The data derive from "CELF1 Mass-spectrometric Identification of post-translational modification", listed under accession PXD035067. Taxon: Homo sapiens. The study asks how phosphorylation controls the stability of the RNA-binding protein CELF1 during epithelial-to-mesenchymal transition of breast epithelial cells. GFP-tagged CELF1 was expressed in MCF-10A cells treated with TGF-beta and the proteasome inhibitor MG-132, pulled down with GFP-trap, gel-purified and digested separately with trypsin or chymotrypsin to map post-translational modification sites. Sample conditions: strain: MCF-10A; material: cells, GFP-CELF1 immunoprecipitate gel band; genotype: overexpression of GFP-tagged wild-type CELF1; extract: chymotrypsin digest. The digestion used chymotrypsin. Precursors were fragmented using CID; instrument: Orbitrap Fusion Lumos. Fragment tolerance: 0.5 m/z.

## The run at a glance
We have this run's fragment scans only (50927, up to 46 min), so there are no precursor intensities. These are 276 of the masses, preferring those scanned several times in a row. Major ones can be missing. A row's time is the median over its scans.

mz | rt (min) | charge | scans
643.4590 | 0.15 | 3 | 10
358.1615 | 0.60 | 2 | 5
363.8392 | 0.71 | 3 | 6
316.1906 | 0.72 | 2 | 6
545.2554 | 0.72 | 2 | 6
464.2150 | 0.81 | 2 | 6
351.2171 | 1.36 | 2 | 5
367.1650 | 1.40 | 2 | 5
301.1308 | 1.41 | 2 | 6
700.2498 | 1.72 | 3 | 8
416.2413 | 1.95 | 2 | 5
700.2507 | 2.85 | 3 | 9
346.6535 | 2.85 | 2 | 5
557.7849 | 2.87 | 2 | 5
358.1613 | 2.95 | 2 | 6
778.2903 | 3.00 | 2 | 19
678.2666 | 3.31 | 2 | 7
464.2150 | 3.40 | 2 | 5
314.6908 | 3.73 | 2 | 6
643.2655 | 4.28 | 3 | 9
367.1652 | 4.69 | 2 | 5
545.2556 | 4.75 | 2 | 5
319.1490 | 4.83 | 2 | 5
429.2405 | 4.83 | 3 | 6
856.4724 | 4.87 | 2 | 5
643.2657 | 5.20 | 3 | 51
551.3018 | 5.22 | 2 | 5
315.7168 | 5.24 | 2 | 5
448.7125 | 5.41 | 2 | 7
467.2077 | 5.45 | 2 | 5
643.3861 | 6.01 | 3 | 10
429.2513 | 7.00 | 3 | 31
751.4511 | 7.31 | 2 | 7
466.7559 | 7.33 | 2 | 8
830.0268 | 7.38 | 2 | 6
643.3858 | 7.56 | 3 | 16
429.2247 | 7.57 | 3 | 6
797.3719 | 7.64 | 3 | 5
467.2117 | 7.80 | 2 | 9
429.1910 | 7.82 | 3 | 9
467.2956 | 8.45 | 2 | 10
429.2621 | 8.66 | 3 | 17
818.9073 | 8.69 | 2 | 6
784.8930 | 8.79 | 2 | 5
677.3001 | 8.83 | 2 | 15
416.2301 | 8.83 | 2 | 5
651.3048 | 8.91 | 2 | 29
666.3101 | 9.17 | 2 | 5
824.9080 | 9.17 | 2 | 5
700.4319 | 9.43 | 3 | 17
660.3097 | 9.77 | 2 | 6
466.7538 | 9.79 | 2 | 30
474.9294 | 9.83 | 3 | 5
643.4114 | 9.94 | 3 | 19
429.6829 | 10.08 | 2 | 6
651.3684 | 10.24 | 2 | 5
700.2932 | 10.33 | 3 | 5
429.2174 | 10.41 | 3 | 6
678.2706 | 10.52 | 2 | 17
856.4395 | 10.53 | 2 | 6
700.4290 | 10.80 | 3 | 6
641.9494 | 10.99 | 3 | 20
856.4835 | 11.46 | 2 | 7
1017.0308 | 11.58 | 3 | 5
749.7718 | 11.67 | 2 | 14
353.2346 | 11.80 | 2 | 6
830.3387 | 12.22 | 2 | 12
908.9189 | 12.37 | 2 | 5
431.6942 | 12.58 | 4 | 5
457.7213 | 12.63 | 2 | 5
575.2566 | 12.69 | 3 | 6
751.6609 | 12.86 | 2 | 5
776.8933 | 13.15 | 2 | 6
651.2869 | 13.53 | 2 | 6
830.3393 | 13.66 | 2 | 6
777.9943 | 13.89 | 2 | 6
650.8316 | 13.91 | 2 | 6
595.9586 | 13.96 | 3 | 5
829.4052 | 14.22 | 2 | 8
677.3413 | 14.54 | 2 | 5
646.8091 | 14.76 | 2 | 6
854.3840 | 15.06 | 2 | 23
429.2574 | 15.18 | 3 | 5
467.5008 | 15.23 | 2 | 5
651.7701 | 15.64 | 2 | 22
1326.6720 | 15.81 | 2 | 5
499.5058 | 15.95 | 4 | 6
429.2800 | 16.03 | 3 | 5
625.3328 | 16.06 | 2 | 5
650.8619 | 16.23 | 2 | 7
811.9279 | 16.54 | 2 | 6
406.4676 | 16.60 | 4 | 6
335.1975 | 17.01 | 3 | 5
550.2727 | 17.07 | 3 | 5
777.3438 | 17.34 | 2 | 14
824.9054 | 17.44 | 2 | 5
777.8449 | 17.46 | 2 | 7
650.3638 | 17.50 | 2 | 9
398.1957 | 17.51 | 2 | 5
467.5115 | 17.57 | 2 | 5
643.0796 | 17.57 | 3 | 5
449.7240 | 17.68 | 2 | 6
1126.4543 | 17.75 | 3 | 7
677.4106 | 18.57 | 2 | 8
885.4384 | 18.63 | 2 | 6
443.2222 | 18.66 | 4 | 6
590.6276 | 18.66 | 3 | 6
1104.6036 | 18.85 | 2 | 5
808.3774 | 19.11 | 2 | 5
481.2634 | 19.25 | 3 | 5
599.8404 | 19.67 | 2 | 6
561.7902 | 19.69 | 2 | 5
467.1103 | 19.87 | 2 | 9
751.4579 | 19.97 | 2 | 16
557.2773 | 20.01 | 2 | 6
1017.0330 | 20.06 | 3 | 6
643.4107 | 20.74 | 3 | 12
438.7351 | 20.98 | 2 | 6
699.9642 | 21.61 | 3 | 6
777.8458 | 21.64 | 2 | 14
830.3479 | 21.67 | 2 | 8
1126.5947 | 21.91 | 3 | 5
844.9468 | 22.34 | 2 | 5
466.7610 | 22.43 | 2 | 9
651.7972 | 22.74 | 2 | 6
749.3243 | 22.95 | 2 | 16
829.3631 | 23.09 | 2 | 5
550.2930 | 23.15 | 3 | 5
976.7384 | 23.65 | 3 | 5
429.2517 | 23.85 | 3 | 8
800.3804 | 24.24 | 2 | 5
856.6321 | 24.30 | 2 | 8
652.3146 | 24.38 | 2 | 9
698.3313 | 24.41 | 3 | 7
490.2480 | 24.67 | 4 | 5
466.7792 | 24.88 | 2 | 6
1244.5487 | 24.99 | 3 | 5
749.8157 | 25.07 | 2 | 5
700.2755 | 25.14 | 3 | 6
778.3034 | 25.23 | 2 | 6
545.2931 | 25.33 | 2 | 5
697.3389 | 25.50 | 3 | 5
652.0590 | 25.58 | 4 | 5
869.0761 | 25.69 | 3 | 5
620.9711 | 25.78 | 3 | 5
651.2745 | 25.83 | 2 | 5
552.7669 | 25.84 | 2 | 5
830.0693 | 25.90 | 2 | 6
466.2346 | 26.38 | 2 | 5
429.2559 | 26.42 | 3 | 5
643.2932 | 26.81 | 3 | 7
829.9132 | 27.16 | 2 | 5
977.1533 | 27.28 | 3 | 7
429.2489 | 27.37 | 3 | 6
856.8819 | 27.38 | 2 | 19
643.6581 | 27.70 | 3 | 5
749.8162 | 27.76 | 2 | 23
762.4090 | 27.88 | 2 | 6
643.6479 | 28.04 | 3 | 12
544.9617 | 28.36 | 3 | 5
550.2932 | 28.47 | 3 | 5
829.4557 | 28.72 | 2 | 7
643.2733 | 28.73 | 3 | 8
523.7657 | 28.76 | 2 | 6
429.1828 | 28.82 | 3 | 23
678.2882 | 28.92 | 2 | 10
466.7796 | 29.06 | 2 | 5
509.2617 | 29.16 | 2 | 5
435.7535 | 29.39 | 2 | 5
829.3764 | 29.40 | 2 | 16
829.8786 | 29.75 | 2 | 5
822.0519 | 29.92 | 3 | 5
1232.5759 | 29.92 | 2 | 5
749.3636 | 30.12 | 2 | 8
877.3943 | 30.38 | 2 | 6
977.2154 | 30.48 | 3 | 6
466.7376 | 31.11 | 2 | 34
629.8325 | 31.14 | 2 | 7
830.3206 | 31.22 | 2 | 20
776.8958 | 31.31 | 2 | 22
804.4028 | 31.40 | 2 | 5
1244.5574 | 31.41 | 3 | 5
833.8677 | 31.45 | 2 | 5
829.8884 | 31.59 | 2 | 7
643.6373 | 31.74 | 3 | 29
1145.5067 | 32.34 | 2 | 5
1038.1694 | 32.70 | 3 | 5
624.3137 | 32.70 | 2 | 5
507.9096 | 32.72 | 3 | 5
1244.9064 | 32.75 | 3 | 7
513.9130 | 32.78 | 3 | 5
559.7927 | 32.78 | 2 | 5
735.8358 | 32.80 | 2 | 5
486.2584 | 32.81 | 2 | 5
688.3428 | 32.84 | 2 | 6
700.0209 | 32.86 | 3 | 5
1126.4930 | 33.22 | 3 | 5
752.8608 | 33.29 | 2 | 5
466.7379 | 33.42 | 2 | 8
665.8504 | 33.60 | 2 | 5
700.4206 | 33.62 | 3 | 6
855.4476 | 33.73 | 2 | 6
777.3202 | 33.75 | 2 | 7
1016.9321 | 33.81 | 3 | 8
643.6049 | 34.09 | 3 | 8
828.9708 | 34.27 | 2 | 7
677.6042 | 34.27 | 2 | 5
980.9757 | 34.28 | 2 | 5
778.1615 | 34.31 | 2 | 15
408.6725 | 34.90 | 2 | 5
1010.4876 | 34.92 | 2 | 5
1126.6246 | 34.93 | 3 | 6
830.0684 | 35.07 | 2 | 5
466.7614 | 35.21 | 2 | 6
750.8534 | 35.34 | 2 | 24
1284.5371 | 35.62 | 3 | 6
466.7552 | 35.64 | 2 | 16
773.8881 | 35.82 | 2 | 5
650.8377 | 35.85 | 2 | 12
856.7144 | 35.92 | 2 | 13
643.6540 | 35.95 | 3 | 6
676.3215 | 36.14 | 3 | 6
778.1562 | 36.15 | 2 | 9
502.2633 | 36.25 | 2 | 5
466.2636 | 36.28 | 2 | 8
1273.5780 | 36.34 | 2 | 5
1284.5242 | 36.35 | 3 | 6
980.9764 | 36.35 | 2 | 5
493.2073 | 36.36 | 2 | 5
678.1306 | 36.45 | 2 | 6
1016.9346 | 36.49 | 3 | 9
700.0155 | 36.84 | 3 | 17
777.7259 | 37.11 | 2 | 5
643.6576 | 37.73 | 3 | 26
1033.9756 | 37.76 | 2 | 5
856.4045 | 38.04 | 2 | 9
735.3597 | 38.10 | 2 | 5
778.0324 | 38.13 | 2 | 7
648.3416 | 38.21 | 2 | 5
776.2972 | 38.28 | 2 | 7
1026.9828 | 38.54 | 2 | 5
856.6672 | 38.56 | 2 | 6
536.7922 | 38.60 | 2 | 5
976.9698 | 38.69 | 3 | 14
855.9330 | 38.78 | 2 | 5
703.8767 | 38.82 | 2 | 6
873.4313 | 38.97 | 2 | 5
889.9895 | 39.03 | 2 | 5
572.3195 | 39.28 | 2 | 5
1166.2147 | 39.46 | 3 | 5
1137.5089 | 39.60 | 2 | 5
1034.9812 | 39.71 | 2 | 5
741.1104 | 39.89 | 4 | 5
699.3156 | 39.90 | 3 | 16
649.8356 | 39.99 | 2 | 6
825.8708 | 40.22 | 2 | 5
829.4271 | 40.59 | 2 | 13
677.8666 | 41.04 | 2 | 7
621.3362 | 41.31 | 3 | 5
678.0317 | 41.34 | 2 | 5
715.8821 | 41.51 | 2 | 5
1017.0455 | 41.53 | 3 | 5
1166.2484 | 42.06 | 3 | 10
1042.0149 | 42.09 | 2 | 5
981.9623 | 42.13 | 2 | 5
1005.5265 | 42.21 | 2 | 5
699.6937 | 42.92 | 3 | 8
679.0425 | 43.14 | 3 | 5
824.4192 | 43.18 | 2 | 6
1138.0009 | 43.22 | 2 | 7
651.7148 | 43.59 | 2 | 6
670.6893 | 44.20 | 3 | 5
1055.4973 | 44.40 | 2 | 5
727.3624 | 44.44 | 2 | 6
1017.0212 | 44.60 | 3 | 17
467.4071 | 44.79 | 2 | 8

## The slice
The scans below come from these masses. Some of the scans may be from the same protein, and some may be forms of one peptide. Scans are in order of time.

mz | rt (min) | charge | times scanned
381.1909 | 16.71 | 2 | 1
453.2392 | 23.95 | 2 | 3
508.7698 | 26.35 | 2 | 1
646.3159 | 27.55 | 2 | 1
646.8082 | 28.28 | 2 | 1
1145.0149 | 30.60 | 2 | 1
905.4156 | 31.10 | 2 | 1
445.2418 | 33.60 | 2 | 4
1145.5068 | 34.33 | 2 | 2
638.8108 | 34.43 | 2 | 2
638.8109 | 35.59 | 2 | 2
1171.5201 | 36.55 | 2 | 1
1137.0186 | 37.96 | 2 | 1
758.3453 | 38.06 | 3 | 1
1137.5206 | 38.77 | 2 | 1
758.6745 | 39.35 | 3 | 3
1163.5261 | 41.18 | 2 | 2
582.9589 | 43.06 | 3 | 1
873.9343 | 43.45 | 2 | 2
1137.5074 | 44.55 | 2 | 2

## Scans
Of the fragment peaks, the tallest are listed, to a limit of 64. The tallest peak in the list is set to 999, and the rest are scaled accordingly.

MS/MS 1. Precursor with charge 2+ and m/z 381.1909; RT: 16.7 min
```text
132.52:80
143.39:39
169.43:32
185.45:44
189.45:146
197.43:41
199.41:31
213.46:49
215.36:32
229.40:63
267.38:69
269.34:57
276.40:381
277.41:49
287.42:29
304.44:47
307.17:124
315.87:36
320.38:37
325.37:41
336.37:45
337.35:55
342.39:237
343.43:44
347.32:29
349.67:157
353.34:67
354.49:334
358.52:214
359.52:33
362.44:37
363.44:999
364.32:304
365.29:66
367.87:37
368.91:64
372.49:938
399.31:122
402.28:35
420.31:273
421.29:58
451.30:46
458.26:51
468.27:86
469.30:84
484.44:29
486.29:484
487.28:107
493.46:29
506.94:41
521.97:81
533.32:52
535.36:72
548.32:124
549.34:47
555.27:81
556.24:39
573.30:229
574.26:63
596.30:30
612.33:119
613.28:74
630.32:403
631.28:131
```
What each peak is: y2 +GL at 189.45; y3 +S at 276.40; y4 +S at 363.44; y5 +G at 420.31; b4 at 342.39; b5 +G at 399.31; b6 +S at 486.29; b7 +S at 573.30; b8 +G at 630.32; b4-NH3 at 325.37; b6-H2O at 468.27; b7-H2O at 555.27; b8-H2O at 612.33; precursor-H2O^2 at 372.49; y4 iso1 at 364.32; y5 iso1 at 421.29; b6 iso1 at 487.28; b7 iso1 at 574.26; b8 iso1 at 631.28
Putative peptide: NGGLGSSGL [0.99]
Source protein: CUGBP Elav-like family member 1 (CELF1, Q92879)

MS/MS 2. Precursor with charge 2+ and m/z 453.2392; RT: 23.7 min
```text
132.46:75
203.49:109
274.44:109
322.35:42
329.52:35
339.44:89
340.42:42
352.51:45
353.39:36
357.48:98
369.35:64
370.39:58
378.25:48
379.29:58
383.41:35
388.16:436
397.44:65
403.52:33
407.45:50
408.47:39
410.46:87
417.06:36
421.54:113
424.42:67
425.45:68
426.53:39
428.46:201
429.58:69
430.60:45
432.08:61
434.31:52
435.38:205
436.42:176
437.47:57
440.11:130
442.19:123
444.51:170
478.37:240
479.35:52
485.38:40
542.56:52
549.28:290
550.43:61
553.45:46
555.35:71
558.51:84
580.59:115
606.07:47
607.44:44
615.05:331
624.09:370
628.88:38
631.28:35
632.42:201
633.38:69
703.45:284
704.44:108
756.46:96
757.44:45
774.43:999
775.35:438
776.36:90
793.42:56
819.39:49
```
What each peak is: y1 +L at 132.46; y2 +A at 203.49; y3 +A at 274.44; y4 +M[Oxidation] at 421.54; y5 +G at 478.37; y6 +A at 549.28; b4 at 357.48; b5 +A at 428.46; b6 +G at 485.38; b7 +M[Oxidation] at 632.42; b8 +A at 703.45; b9 +A at 774.43; b4-H2O at 339.44; b5-H2O at 410.46; b9-H2O at 756.46; a4 at 329.52; precursor-H2O^2 at 444.51; b5 iso1 at 429.58; y5 iso1 at 479.35; y6 iso1 at 550.43; b7 iso1 at 633.38; b8 iso1 at 704.44; b9-H2O iso1 at 757.44; b9 iso1 at 775.35
Putative peptide: VGSLAGM[Oxidation]AAL [0.99]
Source protein: CUGBP Elav-like family member 1 (CELF1, Q92879)

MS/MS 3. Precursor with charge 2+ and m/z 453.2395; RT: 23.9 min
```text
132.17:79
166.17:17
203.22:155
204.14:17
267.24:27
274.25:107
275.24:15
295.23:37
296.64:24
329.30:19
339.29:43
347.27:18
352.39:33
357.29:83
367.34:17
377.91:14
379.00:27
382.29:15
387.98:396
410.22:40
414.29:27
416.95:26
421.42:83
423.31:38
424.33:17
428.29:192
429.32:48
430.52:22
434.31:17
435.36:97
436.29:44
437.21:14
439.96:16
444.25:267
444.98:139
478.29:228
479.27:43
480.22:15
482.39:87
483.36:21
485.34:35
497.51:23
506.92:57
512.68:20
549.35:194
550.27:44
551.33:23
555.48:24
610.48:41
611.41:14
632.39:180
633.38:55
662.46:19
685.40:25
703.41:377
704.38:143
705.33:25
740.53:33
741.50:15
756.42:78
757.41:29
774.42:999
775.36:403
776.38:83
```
Same precursor as scan 2 and at about the same time. Shared peaks include that scan's b8, b9, y1, y2, y3, y4, y5 and y6.
What each peak is: y1 +L at 132.17; y2 +A at 203.22; y3 +A at 274.25; y4 +M[Oxidation] at 421.42; y5 +G at 478.29; y6 +A at 549.35; b4 at 357.29; b5 +A at 428.29; b6 +G at 485.34; b7 +M[Oxidation] at 632.39; b8 +A at 703.41; b9 +A at 774.42; b4-H2O at 339.29; b5-H2O at 410.22; b8-H2O at 685.40; b9-H2O at 756.42; precursor-H2O^2 at 444.25; b5 iso1 at 429.32; y5 iso1 at 479.27; y6 iso1 at 550.27; b7 iso1 at 633.38; b8 iso1 at 704.38; b9-H2O iso1 at 757.41; b9 iso1 at 775.36
Putative peptide: VGSLAGM[Oxidation]AAL [0.99]
Source protein: CUGBP Elav-like family member 1 (CELF1, Q92879)

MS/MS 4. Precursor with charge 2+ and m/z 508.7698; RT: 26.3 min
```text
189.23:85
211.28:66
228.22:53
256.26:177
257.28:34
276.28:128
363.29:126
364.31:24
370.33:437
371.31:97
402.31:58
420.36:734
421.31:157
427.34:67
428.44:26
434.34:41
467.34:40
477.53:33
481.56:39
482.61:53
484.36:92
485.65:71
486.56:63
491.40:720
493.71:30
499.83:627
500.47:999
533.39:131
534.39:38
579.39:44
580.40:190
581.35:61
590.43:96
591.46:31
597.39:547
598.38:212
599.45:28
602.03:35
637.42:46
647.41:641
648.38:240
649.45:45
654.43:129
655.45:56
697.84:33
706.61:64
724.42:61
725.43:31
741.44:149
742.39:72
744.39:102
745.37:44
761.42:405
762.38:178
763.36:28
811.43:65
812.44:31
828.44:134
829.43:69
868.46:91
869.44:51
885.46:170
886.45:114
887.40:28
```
Compared with scan 1, this peptide measures about 255.16 Da heavier. Shared peaks include that scan's y2, y3, y4 and y5. Shifted by that mass: that scan's b4 to 597.39 (b7 here), b5 to 654.43 (b8 here), b6 to 741.44 (b9 here), b7 to 828.44 (b10 here), b8 to 885.46 (b11 here).
What each peak is: y2 +GL at 189.23; y3 +S at 276.28; y4 +S at 363.29; y5 +G at 420.36; y6 +L at 533.39; y7 +G at 590.43; y8 +G at 647.41; y9 +N at 761.42; b3 +AAL at 256.26; b4 +N at 370.33; b5 +G at 427.34; b6 +G at 484.36; b7 +L at 597.39; b8 +G at 654.43; b9 +S at 741.44; b10 +S at 828.44; b11 +G at 885.46; y5-H2O at 402.31; y9-NH3 at 744.39; b6-NH3 at 467.34; b7-H2O at 579.39; b7-NH3 at 580.40; b8-NH3 at 637.42; b9-NH3 at 724.42; b10-NH3 at 811.43; b11-NH3 at 868.46; a3 at 228.22; precursor-H2O^2 at 499.83; y4 iso1 at 364.31; b4 iso1 at 371.31; y5 iso1 at 421.31; b5 iso1 at 428.44; y6 iso1 at 534.39; b7-NH3 iso1 at 581.35; y7 iso1 at 591.46; b7 iso1 at 598.38; y8 iso1 at 648.38; b8 iso1 at 655.45; b9-NH3 iso1 at 725.43; b9 iso1 at 742.39; y9-NH3 iso1 at 745.37; y9 iso1 at 762.38; b10-NH3 iso1 at 812.44; b10 iso1 at 829.43; b11-NH3 iso1 at 869.44; b11 iso1 at 886.45
Putative peptide: AALNGGLGSSGL [0.99]
Source protein: CUGBP Elav-like family member 1 (CELF1, Q92879)

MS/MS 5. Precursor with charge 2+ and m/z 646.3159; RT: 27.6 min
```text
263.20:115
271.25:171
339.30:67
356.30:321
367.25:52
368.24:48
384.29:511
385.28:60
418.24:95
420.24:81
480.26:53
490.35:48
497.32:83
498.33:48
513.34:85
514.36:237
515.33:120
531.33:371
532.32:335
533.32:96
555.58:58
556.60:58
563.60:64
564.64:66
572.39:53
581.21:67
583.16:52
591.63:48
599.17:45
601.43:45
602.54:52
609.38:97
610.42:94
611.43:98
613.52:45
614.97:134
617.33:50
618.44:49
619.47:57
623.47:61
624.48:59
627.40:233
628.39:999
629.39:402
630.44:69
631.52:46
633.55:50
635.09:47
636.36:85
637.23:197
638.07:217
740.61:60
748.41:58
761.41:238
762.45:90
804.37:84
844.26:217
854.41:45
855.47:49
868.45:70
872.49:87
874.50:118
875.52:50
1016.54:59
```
Against scan 4, this peptide measures about 275.09 Da heavier. The peaks in common include scan 4's y5, y6 and y9. Shifted by that mass: scan 4's b3 to 531.33 (b6 here), b7 to 872.49 (b10 here).
What each peak is: y5 at 420.24; y6 +L at 533.32; y9 +NGG at 761.41; y10 +L at 874.50; b5 at 418.24; b6 +L at 531.33; b10 at 872.49; y7-H2O at 572.39; b6-H2O at 513.34; b7-H2O at 627.40; b7-NH3 at 628.39; b10-H2O at 854.41; b10-NH3 at 855.47; a7 at 617.33; precursor-H2O^2 at 637.23; b7-NH3 iso1 at 629.39; y9 iso1 at 762.45; y10 iso1 at 875.52
Putative peptide: AGM[Oxidation]AALNGGLGSSGL [0.90]
Source protein: CUGBP Elav-like family member 1 (CELF1, Q92879)

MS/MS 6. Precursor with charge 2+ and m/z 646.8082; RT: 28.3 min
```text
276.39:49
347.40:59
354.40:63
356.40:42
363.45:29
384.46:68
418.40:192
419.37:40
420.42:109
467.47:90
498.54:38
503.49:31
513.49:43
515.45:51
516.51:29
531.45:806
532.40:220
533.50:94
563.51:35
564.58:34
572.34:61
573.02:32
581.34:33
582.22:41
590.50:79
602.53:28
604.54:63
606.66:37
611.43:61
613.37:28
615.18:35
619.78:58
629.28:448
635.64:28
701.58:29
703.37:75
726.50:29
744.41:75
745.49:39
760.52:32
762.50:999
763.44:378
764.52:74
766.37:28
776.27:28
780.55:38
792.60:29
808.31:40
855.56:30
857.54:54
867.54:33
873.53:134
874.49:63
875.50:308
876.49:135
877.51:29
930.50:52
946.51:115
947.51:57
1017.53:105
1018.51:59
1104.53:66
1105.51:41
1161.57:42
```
Against scan 5, this peptide measures about 0.98 Da heavier. Recurring here: that scan's b5, b6 and y5.
What each peak is: y4 at 363.45; y5 +G at 420.42; y7 +GL at 590.50; y9 +N[Deamidated]G at 762.50; y10 +L at 875.50; y11 +A at 946.51; b4 at 347.40; b5 +A at 418.40; b6 +L at 531.45; b8 +N[Deamidated]G at 703.37; b9 +G at 760.52; b10 +L at 873.53; b11 +G at 930.50; b13 +SS at 1104.53; b14 +G at 1161.57; y6-H2O at 515.45; y7-H2O at 572.34; y9-H2O at 744.41; y10-H2O at 857.54; b6-H2O at 513.49; b10-H2O at 855.56; a6 at 503.49; y12 or b12 at 1017.53; b5 iso1 at 419.37; b6 iso1 at 532.40; y9 iso1 at 763.44; b10 iso1 at 874.49; y10 iso1 at 876.49; y11 iso1 at 947.51; b13 iso1 at 1105.51
Putative peptide: AGM[Oxidation]AALN[Deamidated]GGLGSSGL [0.98]
Source protein: CUGBP Elav-like family member 1 (CELF1, Q92879)

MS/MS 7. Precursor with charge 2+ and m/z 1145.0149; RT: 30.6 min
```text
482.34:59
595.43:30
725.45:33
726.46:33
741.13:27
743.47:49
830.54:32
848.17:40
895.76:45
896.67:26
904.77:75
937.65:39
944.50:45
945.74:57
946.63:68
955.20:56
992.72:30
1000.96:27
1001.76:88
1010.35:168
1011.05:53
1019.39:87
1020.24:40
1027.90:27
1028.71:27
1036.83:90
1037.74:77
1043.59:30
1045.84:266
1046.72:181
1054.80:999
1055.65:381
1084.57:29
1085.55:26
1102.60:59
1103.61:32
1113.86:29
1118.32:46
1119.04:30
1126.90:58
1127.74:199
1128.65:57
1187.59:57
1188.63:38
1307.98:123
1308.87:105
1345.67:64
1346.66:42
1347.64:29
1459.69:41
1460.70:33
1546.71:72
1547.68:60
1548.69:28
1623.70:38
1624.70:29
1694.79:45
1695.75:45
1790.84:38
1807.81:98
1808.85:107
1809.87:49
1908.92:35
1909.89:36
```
What each peak is: y4 at 482.34; y5 +L at 595.43; y9 at 1043.59; y11 +GS at 1187.59; y13 +GT at 1345.67; y14 +N at 1459.69; y15 +S at 1546.71; b9 at 743.47; b10 +S at 830.54; b11 +N at 944.50; b13 +GT at 1102.60; b16 +GST at 1347.64; b18 +M[Oxidation]E at 1623.70; b19 +A at 1694.79; b20 +L at 1807.81; b21 +T at 1908.92; b9-H2O at 725.45; b13-H2O at 1084.57; b20-NH3 at 1790.84; b13 iso1 at 1103.61; y11 iso1 at 1188.63; y13 iso1 at 1346.66; y14 iso1 at 1460.70; y15 iso1 at 1547.68; b18 iso1 at 1624.70; b19 iso1 at 1695.75; b20 iso1 at 1808.85; b21 iso1 at 1909.89
Putative peptide: NGGLGSSGLSNGTGSTM[Oxidation]EALTQAY [0.90]
Source protein: CUGBP Elav-like family member 1 (CELF1, Q92879)

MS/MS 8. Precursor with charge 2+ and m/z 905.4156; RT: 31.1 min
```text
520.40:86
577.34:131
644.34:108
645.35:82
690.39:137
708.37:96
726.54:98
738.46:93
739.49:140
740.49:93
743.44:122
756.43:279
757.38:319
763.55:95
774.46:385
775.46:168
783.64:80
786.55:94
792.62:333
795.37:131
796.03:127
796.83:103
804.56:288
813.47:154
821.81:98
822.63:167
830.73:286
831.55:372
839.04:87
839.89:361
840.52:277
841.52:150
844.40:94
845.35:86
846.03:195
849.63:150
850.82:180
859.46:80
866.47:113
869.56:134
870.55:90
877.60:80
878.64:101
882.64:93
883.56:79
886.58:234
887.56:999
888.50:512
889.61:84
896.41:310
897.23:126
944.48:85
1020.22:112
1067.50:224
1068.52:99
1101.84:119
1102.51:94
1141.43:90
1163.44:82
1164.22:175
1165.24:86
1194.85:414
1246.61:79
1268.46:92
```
Compared with scan 7, this peptide measures about 479.20 Da lighter. Recurring here: that scan's b9, b11 and b13. Moved by the same mass: scan 7's y11 to 708.37 (y7 here), y13 to 866.47 (y9 here), y15 to 1067.50 (y11 here).
What each peak is: y7 at 708.37; y9 +GT at 866.47; y11 +SN at 1067.50; b9 at 743.44; b11 +SN at 944.48; b13 +GT at 1102.51; b15 +GS at 1246.61; b10-NH3 at 813.47; b14-H2O at 1141.43; precursor-H2O^2 at 896.41; y11 iso1 at 1068.52
Putative peptide: NGGLGSSGLSNGTGSTMEAL [0.90]
Source protein: CUGBP Elav-like family member 1 (CELF1, Q92879)

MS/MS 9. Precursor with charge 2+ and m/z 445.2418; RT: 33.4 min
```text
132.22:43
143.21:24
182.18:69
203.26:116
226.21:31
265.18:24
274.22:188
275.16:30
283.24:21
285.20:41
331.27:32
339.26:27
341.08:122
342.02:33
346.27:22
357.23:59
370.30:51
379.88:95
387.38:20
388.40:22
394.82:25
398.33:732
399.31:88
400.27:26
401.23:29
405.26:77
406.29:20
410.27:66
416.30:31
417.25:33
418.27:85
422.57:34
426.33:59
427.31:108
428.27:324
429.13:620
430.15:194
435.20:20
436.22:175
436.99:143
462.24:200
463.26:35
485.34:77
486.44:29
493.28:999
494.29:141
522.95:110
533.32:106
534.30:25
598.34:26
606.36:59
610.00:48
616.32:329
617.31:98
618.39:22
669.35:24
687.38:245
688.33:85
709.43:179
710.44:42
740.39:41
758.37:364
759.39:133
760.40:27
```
Relative to scan 2, this peptide measures about 15.99 Da lighter. The peaks in common include scan 2's b4, b5, b6, y1, y2 and y3. Moved by the same mass: scan 2's b7 to 616.32, b8 to 687.38, b9 to 758.37, y4 to 405.26, y5 to 462.24.
What each peak is: y1 +L at 132.22; y2 +A at 203.26; y3 +A at 274.22; y4 +M at 405.26; y5 +G at 462.24; y6 +A at 533.32; b4 at 357.23; b5 +A at 428.27; b6 +G at 485.34; b7 +M at 616.32; b8 +A at 687.38; b9 +A at 758.37; b3-H2O at 226.21; b4-H2O at 339.26; b5-H2O at 410.27; b7-H2O at 598.34; b8-H2O at 669.35; b9-H2O at 740.39; precursor-H2O^2 at 436.22; y4 iso1 at 406.29; y5 iso1 at 463.26; b6 iso1 at 486.44; y6 iso1 at 534.30; b7 iso1 at 617.31; b8 iso1 at 688.33; b9 iso1 at 759.39
Putative peptide: VGSLAGMAAL [0.99]
Source protein: CUGBP Elav-like family member 1 (CELF1, Q92879)

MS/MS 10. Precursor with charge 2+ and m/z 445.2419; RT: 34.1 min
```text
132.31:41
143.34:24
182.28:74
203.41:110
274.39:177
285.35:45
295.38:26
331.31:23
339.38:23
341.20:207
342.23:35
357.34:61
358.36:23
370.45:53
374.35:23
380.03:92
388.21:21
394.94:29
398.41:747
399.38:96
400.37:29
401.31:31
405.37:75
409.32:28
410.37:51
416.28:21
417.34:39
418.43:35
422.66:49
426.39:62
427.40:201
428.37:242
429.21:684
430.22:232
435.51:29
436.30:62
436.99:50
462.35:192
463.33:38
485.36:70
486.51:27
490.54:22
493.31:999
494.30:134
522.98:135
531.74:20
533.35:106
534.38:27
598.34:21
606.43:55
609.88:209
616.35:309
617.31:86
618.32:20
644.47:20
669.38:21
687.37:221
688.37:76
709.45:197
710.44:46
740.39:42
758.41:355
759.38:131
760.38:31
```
Same precursor as scan 9. The peaks in common include that scan's b8, b9, y1, y2, y3, y4, y5 and y6.
What each peak is: y1 +L at 132.31; y2 +A at 203.41; y3 +A at 274.39; y4 +M at 405.37; y5 +G at 462.35; y6 +A at 533.35; b4 at 357.34; b5 +A at 428.37; b6 +G at 485.36; b7 +M at 616.35; b8 +A at 687.37; b9 +A at 758.41; b4-H2O at 339.38; b5-H2O at 410.37; b7-H2O at 598.34; b8-H2O at 669.38; b9-H2O at 740.39; y5 iso1 at 463.33; b6 iso1 at 486.51; y6 iso1 at 534.38; b7 iso1 at 617.31; b8 iso1 at 688.37; b9 iso1 at 759.38
Putative peptide: VGSLAGMAAL [0.99]
Source protein: CUGBP Elav-like family member 1 (CELF1, Q92879)

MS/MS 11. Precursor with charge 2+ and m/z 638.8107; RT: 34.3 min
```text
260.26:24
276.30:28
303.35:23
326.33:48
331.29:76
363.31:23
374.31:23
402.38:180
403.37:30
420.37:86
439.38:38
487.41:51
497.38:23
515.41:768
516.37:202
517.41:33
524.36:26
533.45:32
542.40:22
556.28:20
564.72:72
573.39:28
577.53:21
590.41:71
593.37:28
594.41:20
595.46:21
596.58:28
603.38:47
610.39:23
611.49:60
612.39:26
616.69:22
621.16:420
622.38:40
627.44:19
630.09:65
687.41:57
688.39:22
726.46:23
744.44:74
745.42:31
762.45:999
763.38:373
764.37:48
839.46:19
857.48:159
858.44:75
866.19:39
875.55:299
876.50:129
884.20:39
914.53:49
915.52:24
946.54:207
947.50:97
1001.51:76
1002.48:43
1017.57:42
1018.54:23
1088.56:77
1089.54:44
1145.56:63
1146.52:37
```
Relative to scan 6, this peptide measures about 16.00 Da lighter. Recurring here: that scan's y4, y5, y7, y9, y10 and y11. Shifted by that mass: scan 6's b4 to 331.29, b6 to 515.41, b8 to 687.41, b10 to 857.48, b11 to 914.53.
What each peak is: y3 +SGL at 276.30; y4 +S at 363.31; y5 +G at 420.37; y6 +L at 533.45; y7 +G at 590.41; y9 +N[Deamidated]G at 762.45; y10 +L at 875.55; y11 +A at 946.54; y12 +A at 1017.57; b3 +AGM at 260.26; b4 +A at 331.29; b6 +AL at 515.41; b8 +N[Deamidated]G at 687.41; b10 +GL at 857.48; b11 +G at 914.53; b12 +S at 1001.51; b13 +S at 1088.56; b14 +G at 1145.56; b6-H2O at 497.38; b9-H2O at 726.46; b10-H2O at 839.46; a5 at 374.31; a6 at 487.41; b5 or y5-H2O at 402.38; b6 iso1 at 516.37; b8 iso1 at 688.39; y9 iso1 at 763.38; y10 iso1 at 876.50; b11 iso1 at 915.52; y11 iso1 at 947.50; b12 iso1 at 1002.48; y12 iso1 at 1018.54; b13 iso1 at 1089.54; b14 iso1 at 1146.52
Putative peptide: AGMAALN[Deamidated]GGLGSSGL [0.98]
Source protein: CUGBP Elav-like family member 1 (CELF1, Q92879)

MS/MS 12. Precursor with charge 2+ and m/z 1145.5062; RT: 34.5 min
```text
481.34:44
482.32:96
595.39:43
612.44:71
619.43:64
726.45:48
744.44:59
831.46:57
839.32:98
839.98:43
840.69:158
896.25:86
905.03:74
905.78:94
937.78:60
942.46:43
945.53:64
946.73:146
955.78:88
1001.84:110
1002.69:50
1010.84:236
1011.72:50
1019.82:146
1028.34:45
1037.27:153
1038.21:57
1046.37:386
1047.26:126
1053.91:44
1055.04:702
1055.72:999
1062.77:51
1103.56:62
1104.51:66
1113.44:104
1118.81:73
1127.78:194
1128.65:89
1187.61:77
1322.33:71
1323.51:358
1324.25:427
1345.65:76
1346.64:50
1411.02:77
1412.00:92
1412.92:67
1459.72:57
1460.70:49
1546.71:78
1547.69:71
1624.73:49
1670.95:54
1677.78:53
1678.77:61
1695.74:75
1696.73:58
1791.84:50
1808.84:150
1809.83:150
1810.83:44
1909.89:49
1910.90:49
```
Relative to scan 7, the neutral mass is about 0.98 Da heavier. The peaks in common include scan 7's y4, y5, y11, y13, y14 and y15.
What each peak is: y4 at 482.32; y5 +L at 595.39; y8 +M[Oxidation]EA at 942.46; y11 +GST at 1187.61; y13 +GT at 1345.65; y14 +N at 1459.72; y15 +S at 1546.71; b9 at 744.44; b10 +S at 831.46; b11 +N at 945.53; b13 +GT at 1103.56; b18 at 1624.73; b19 +A at 1695.74; b20 +L at 1808.84; b21 +T at 1909.89; y10-NH3 at 1113.44; b9-H2O at 726.45; b19-H2O at 1677.78; b19-NH3 at 1678.77; b20-NH3 at 1791.84; y13 iso1 at 1346.64; y14 iso1 at 1460.70; y15 iso1 at 1547.69; b19 iso1 at 1696.73; b20 iso1 at 1809.83; b21 iso1 at 1910.90
Putative peptide: N[Deamidated]GGLGSSGLSNGTGSTM[Oxidation]EALTQAY [0.50]; or NGGLGSSGLSN[Deamidated]GTGSTM[Oxidation]EALTQAY [0.05]; or other [0.45]
The doubt is over which residue is modified.
Source protein: CUGBP Elav-like family member 1 (CELF1, Q92879), if the peptide is right

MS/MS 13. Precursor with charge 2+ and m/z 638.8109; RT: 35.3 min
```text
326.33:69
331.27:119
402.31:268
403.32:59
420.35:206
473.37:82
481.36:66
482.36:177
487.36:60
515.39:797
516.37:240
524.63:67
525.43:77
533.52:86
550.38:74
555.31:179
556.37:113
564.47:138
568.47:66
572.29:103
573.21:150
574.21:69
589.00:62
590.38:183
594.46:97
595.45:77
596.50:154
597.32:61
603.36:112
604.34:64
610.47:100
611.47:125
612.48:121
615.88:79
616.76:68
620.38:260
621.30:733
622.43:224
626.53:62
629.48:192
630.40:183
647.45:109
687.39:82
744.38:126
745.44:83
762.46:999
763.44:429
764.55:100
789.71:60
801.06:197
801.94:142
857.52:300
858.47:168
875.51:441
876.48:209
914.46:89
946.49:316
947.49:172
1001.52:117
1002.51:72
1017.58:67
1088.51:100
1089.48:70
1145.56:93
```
Same precursor as scan 11. The peaks in common include scan 11's b14, y5, y6, y7, y9, y10, y11 and y12.
What each peak is: y5 at 420.35; y6 +L at 533.52; y7 +G at 590.38; y8 +G at 647.45; y9 +N[Deamidated] at 762.46; y10 +L at 875.51; y11 +A at 946.49; y12 +A at 1017.58; b4 at 331.27; b5 +A at 402.31; b6 +L at 515.39; b8 +N[Deamidated]G at 687.39; b9 +G at 744.38; b10 +L at 857.52; b11 +G at 914.46; b12 +S at 1001.52; b13 +S at 1088.51; b14 +G at 1145.56; a6 at 487.36; b6 iso1 at 516.37; y9 iso1 at 763.44; y10 iso1 at 876.48; y11 iso1 at 947.49; b12 iso1 at 1002.51; b13 iso1 at 1089.48
Putative peptide: AGMAALN[Deamidated]GGLGSSGL [0.98]
Source protein: CUGBP Elav-like family member 1 (CELF1, Q92879)

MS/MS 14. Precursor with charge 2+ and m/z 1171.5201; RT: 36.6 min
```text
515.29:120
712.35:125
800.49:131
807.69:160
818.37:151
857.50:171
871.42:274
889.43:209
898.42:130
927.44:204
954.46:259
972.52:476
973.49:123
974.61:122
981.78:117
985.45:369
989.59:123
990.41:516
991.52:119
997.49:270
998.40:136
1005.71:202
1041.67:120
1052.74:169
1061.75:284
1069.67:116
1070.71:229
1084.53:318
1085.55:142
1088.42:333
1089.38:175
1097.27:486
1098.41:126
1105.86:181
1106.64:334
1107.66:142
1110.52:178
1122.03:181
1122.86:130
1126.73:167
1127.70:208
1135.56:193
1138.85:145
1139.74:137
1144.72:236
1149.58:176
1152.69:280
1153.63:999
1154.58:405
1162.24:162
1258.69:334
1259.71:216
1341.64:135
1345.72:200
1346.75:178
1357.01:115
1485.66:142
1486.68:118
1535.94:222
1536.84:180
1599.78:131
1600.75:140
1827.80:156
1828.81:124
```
Relative to scan 13, the neutral mass is about 1065.42 Da heavier. The peaks in common include that scan's b6, b10 and b13. Shifted by that mass: that scan's y5 to 1485.66 (y16 here), y9 to 1827.80 (y20 here).
What each peak is: y10 at 997.49; y11 +S at 1084.53; y14 +SGL at 1341.64; y16 +GS at 1485.66; y20 at 1827.80; b6 at 515.29; b10 at 857.50; b13 +GSS at 1088.42; b15 +GL at 1258.69; b16 +S at 1345.72; b19-H2O at 1600.75; y10 iso1 at 998.40; y11 iso1 at 1085.55; b13 iso1 at 1089.38; b15 iso1 at 1259.71; b16 iso1 at 1346.75; y16 iso1 at 1486.68; y20 iso1 at 1828.81
Putative peptide: AGMAALN[Deamidated]GGLGSSGLSN[Deamidated]GTGSTM[Oxidation]EAL [0.55]; or other [0.45]
Source protein: CUGBP Elav-like family member 1 (CELF1, Q92879), if the peptide is right

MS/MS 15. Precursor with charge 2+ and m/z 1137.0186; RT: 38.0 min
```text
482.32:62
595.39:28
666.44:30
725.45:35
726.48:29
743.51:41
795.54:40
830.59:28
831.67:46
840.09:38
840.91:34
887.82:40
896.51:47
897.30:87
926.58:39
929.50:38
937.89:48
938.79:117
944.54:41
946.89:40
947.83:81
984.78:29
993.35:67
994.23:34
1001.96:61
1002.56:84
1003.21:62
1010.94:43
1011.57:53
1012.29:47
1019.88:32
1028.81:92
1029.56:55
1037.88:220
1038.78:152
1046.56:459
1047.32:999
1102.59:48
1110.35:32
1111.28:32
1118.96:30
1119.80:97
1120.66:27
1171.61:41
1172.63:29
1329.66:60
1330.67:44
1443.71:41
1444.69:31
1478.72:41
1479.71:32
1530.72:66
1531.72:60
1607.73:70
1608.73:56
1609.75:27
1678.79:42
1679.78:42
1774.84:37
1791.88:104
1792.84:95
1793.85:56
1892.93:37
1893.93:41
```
Compared with scan 7, this peptide measures about 15.99 Da lighter. The peaks in common include that scan's b9, b10, b11, b13, y4 and y5. Shifted by that mass: scan 7's b18 to 1607.73, b19 to 1678.79, b20 to 1791.88, b21 to 1892.93, y11 to 1171.61.
What each peak is: y4 at 482.32; y5 +L at 595.39; y6 +A at 666.44; y7 +E at 795.54; y11 at 1171.61; y14 +NGT at 1443.71; y15 +S at 1530.72; b9 at 743.51; b10 +S at 830.59; b11 +N at 944.54; b13 +GT at 1102.59; b17 at 1478.72; b18 +E at 1607.73; b19 +A at 1678.79; b20 +L at 1791.88; b21 +T at 1892.93; b9-H2O at 725.45; b20-NH3 at 1774.84; y11 iso1 at 1172.63; y14 iso1 at 1444.69; b17 iso1 at 1479.71; y15 iso1 at 1531.72; b18 iso1 at 1608.73; b19 iso1 at 1679.78; b20 iso1 at 1792.84; b21 iso1 at 1893.93
Putative peptide: NGGLGSSGLSNGTGSTMEALTQAY [0.90]
Source protein: CUGBP Elav-like family member 1 (CELF1, Q92879)

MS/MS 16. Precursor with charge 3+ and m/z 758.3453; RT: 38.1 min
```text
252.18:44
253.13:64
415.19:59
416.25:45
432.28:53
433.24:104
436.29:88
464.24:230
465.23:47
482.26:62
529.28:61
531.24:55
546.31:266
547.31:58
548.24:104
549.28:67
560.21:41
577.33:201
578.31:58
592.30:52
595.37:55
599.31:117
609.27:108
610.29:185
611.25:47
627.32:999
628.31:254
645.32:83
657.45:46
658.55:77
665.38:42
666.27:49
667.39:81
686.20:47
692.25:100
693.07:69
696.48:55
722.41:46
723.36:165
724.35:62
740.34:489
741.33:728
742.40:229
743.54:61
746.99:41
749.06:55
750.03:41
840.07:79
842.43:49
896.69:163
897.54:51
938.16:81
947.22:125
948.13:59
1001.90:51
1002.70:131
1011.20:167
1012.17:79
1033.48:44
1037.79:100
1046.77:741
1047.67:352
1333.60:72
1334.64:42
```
The same neutral mass as scan 15, at another charge and at about the same time. Shared peaks include scan 15's y4, y5 and y6.
What each peak is: y2 +AY at 253.13; y4 +TQ at 482.26; y5 +L at 595.37; y6 +A at 666.27; b19^2 at 840.07; b20^2 +L at 896.69; b21^2 +T at 947.22; b22^2 +Q at 1011.20; b23^2 +A at 1046.77; y4-H2O at 464.24; y5-H2O at 577.33; b21-H2O^2 at 938.16; b23-H2O^2 at 1037.79
Putative peptide: NGGLGSSGLSNGTGSTMEALTQAY [0.90]
Source protein: CUGBP Elav-like family member 1 (CELF1, Q92879)

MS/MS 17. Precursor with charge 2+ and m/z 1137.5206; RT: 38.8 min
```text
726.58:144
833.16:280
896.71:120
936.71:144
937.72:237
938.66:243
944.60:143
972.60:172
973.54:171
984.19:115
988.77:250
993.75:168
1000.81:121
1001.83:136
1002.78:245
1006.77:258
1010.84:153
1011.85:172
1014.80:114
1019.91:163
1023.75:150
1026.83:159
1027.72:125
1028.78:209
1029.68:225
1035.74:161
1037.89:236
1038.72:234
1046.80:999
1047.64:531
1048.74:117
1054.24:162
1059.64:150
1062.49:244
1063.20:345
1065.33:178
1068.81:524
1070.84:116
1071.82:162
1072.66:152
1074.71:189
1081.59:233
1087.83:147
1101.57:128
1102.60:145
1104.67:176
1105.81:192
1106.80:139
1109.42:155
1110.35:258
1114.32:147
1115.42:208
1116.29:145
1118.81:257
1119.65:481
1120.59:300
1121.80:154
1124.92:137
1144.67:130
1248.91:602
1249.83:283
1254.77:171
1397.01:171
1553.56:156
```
What each peak is: y10 at 1114.32; b11 at 944.60; b13 +GT at 1102.60
Putative peptide: NGGLGSSGLSNGTGSTMEALTQAY with an M+1 precursor [0.45]; or other [0.55]
Source protein: CUGBP Elav-like family member 1 (CELF1, Q92879), if the peptide is right

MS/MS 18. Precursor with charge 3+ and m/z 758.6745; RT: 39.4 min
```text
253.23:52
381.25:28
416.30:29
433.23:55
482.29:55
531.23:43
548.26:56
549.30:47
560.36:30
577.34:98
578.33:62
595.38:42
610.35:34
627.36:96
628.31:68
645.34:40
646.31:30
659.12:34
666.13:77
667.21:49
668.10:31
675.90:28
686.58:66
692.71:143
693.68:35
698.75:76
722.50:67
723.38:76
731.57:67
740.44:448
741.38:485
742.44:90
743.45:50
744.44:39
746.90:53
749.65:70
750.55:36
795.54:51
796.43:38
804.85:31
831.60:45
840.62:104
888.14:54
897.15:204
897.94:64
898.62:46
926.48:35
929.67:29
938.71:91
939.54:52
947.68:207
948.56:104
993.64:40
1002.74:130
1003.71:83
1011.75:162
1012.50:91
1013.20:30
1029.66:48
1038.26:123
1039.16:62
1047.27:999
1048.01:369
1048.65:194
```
Relative to scan 15, the neutral mass is about 0.98 Da heavier. Shared peaks include scan 15's y4, y5 and y7.
What each peak is: y2 +AY at 253.23; y3 +Q at 381.25; y4 +T at 482.29; y5 +L at 595.38; y7 +EA at 795.54; y8 +M at 926.48; b17^2 at 740.44; b19^2 +EA at 840.62; b20^2 +L at 897.15; b21^2 +T at 947.68; b22^2 +Q at 1011.75; b23^2 +A at 1047.27; y5-H2O at 577.34; b21-H2O^2 at 938.71; b23-H2O^2 at 1038.26; b22-H2O^2 or b12 at 1002.74
Putative peptide: N[Deamidated]GGLGSSGLSNGTGSTMEALTQAY [0.75]; or NGGLGSSGLSN[Deamidated]GTGSTMEALTQAY [0.10]; or other [0.15]
The doubt is over which residue is modified.
Source protein: CUGBP Elav-like family member 1 (CELF1, Q92879), if the peptide is right

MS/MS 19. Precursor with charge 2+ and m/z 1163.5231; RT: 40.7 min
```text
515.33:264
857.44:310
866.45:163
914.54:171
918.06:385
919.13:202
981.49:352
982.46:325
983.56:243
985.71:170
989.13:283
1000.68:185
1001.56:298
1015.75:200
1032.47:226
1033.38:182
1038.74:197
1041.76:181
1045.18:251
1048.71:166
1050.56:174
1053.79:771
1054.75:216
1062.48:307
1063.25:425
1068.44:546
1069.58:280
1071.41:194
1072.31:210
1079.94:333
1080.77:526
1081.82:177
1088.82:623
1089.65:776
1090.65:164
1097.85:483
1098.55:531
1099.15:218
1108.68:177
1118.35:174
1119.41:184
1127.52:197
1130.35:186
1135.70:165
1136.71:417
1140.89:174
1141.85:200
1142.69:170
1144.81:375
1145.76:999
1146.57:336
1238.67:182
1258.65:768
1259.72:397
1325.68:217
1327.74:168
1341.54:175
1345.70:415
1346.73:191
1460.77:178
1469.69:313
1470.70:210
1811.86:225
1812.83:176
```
Compared with scan 13, this peptide measures about 1049.42 Da heavier. Shared peaks include that scan's b6, b10, b11 and b12. Shifted by that mass: scan 13's y5 to 1469.69 (y16 here), y9 to 1811.86 (y20 here).
What each peak is: y9 at 866.45; y10 +N[Deamidated] at 981.49; y11 +S at 1068.44; y13 +GL at 1238.67; y14 +S at 1325.68; y16 +GS at 1469.69; y20 at 1811.86; b6 at 515.33; b10 at 857.44; b11 +G at 914.54; b12 +S at 1001.56; b15 +SGL at 1258.65; b16 +S at 1345.70; b17 +N[Deamidated] at 1460.77; y11-H2O at 1050.56; b14-H2O at 1127.52; b16-H2O at 1327.74; y11 iso1 at 1069.58; b15 iso1 at 1259.72; b16 iso1 at 1346.73; y16 iso1 at 1470.70; y20 iso1 at 1812.83
Putative peptide: AGMAALN[Deamidated]GGLGSSGLSN[Deamidated]GTGSTMEAL [0.85]; or other [0.15]
Source protein: CUGBP Elav-like family member 1 (CELF1, Q92879)

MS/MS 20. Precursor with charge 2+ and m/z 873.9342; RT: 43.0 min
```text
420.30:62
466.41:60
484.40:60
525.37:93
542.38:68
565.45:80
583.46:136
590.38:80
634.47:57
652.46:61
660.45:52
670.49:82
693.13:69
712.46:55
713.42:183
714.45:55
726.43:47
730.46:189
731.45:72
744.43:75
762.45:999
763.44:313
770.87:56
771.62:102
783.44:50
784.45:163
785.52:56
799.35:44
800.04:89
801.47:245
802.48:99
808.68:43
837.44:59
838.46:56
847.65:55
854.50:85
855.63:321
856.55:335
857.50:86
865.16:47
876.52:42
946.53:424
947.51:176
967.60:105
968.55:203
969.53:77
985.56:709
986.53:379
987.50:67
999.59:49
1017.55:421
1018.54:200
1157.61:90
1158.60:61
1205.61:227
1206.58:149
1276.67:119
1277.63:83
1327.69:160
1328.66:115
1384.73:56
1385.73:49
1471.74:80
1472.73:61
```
Relative to scan 13, this peptide measures about 470.25 Da heavier. Shared peaks include scan 13's y5, y7, y9, y11 and y12. Shifted by that mass: scan 13's b4 to 801.47 (b9 here), b6 to 985.56 (b11 here), b8 to 1157.61 (b13 here), b10 to 1327.69 (b15 here), b11 to 1384.73 (b16 here).
What each peak is: y5 at 420.30; y7 +GL at 590.38; y9 +N[Deamidated]G at 762.45; y11 +AL at 946.53; y12 +A at 1017.55; y14 +GM at 1205.61; y15 +A at 1276.67; b6 at 542.38; b8 +GM at 730.46; b9 +A at 801.47; b11 +AL at 985.56; b13 +N[Deamidated]G at 1157.61; b15 +GL at 1327.69; b16 +G at 1384.73; b17 +S at 1471.74; y9-H2O at 744.43; y12-H2O at 999.59; b6-NH3 at 525.37; b8-H2O at 712.46; b8-NH3 at 713.42; b9-H2O at 783.44; b9-NH3 at 784.45; b10-H2O at 854.50; b11-H2O at 967.60; b11-NH3 at 968.55; precursor-H2O^2 at 865.16; b8-NH3 iso1 at 714.45; b8 iso1 at 731.45; y9 iso1 at 763.44; b9-NH3 iso1 at 785.52; b9 iso1 at 802.48; y11 iso1 at 947.51; b11-NH3 iso1 at 969.53; b11 iso1 at 986.53; y12 iso1 at 1018.54; b13 iso1 at 1158.60; y14 iso1 at 1206.58; y15 iso1 at 1277.63; b15 iso1 at 1328.66; b16 iso1 at 1385.73; b17 iso1 at 1472.73
Putative peptide: NVGSLAGMAALN[Deamidated]GGLGSSGL [0.90]
Source protein: CUGBP Elav-like family member 1 (CELF1, Q92879)

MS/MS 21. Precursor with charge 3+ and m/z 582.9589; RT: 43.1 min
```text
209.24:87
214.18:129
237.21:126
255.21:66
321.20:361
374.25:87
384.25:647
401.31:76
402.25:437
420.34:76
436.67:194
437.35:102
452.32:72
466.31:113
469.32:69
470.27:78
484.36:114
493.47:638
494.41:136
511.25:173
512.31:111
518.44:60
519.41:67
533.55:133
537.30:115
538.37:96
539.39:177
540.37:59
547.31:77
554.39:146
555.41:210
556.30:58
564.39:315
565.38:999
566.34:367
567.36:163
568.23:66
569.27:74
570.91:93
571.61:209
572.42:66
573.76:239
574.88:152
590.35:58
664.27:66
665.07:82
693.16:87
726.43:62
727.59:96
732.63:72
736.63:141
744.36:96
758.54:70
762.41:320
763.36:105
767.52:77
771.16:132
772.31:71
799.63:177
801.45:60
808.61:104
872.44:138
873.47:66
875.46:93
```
The same neutral mass as scan 20, in a different charge state and at about the same time. Recurring here: that scan's b9, y5, y7 and y9.
What each peak is: y5 at 420.34; y7 +GL at 590.35; y9 +N[Deamidated]G at 762.41; y10 +L at 875.46; b2 +NV at 214.18; b9 at 801.45; b10 +A at 872.44; b10^2 at 436.67; b11^2 +L at 493.47; b16^2 at 693.16; b17^2 +S at 736.63; b19^2 +SG at 808.61; y5-H2O at 402.25; y9-H2O at 744.36; b11-H2O^2 at 484.36; b17-H2O^2 at 727.59; b18-H2O^2 at 771.16; b19-H2O^2 at 799.63; y9 iso1 at 763.36; b10 iso1 at 873.47
Putative peptide: NVGSLAGMAALN[Deamidated]GGLGSSGL [0.90]
Source protein: CUGBP Elav-like family member 1 (CELF1, Q92879)

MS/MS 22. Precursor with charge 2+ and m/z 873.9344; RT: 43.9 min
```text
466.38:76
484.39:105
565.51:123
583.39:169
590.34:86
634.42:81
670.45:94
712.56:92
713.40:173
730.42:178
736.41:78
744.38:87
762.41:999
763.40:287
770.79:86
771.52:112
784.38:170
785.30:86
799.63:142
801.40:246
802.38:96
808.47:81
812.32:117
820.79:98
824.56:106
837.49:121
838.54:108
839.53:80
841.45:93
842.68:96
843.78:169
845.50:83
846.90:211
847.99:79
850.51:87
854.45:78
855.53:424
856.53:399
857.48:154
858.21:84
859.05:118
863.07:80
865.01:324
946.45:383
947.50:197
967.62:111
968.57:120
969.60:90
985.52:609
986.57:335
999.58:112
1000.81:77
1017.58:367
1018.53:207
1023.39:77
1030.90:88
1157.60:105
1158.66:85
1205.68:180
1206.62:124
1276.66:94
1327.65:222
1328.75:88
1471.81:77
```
The same precursor as scan 20. Recurring here: that scan's b15, b17, y7, y9, y11, y12, y14 and y15.
What each peak is: y7 at 590.34; y9 +N[Deamidated]G at 762.41; y11 +AL at 946.45; y12 +A at 1017.58; y14 +GM at 1205.68; y15 +A at 1276.66; b8 at 730.42; b9 +A at 801.40; b11 +AL at 985.52; b13 +N[Deamidated]G at 1157.60; b15 +GL at 1327.65; b17 +GS at 1471.81; y9-H2O at 744.38; b8-NH3 at 713.40; b9-NH3 at 784.38; b10-H2O at 854.45; b11-H2O at 967.62; b11-NH3 at 968.57; precursor-H2O^2 at 865.01; y9 iso1 at 763.40; b9-NH3 iso1 at 785.30; b9 iso1 at 802.38; y11 iso1 at 947.50; b11-NH3 iso1 at 969.60; b11 iso1 at 986.57; y12 iso1 at 1018.53; b13 iso1 at 1158.66; y14 iso1 at 1206.62; b15 iso1 at 1328.75
Putative peptide: NVGSLAGMAALN[Deamidated]GGLGSSGL [0.85]; or other [0.15]
Source protein: CUGBP Elav-like family member 1 (CELF1, Q92879)

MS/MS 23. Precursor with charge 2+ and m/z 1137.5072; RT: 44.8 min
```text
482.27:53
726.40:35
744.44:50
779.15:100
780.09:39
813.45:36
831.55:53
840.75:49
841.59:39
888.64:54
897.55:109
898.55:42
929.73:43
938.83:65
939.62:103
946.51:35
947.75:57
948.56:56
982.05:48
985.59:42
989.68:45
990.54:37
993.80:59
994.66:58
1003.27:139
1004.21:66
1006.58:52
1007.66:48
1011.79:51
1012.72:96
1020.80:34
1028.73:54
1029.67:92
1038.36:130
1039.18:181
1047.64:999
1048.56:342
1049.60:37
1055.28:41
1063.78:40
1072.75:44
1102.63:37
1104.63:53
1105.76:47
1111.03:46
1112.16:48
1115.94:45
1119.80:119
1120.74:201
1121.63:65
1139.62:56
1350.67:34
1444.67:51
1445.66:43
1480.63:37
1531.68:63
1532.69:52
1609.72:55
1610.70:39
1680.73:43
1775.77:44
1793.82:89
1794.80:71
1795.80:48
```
What each peak is: y4 at 482.27; y14 at 1444.67; y15 +S at 1531.68; b9-NH3 at 726.40; b10-NH3 at 813.45; b20-NH3 at 1775.77; y14 iso1 at 1445.66; y15 iso1 at 1532.69
Putative peptide: NGGLGSSGLSN[Deamidated]GTGSTMEALTQAY [0.20]; or N[Deamidated]GGLGSSGLSNGTGSTMEALTQAY [0.05]; or other [0.75]
The doubt is over which residue is modified.
Source protein: CUGBP Elav-like family member 1 (CELF1, Q92879), if the peptide is right

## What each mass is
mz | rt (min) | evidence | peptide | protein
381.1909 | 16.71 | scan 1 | NGGLGSSGL | CELF1
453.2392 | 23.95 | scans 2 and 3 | VGSLAGM[Oxidation]AAL | CELF1
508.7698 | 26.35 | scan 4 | AALNGGLGSSGL | CELF1
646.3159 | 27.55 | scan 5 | AGM[Oxidation]AALNGGLGSSGL | CELF1
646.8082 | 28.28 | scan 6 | AGM[Oxidation]AALN[Deamidated]GGLGSSGL | CELF1
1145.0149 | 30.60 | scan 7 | NGGLGSSGLSNGTGSTM[Oxidation]EALTQAY | CELF1
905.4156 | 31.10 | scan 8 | NGGLGSSGLSNGTGSTMEAL | CELF1
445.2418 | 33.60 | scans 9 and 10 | VGSLAGMAAL | CELF1
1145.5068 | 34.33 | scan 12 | N[Deamidated]GGLGSSGLSNGTGSTM[Oxidation]EALTQAY (uncertain) | CELF1, if the peptide is right
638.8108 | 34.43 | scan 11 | AGMAALN[Deamidated]GGLGSSGL | CELF1
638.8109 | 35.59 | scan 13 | AGMAALN[Deamidated]GGLGSSGL | CELF1
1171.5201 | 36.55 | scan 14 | AGMAALN[Deamidated]GGLGSSGLSN[Deamidated]GTGSTM[Oxidation]EAL (uncertain) | CELF1, if the peptide is right
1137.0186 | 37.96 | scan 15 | NGGLGSSGLSNGTGSTMEALTQAY | CELF1
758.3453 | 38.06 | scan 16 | NGGLGSSGLSNGTGSTMEALTQAY | CELF1
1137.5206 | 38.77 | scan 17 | NGGLGSSGLSNGTGSTMEALTQAY with an M+1 precursor (only a guess) | CELF1, if the peptide is right
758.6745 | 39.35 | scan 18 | N[Deamidated]GGLGSSGLSNGTGSTMEALTQAY (uncertain) | CELF1, if the peptide is right
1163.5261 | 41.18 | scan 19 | AGMAALN[Deamidated]GGLGSSGLSN[Deamidated]GTGSTMEAL | CELF1
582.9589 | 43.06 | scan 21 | NVGSLAGMAALN[Deamidated]GGLGSSGL | CELF1
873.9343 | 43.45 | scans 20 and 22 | NVGSLAGMAALN[Deamidated]GGLGSSGL | CELF1
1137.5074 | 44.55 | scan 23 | NGGLGSSGLSN[Deamidated]GTGSTMEALTQAY (only a guess) | CELF1, if the peptide is right

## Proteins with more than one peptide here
- Scans 1, 2, 3, 4, 5, 6, 7, 8, 9, 10, 11, 13, 15, 16, 19, 20, 21 and 22: 8 peptides of CUGBP Elav-like family member 1 (CELF1, Q92879). These scans cover residues 329-363 of its 486 residues. Scans 12, 14, 17, 18 and 23 may belong here too.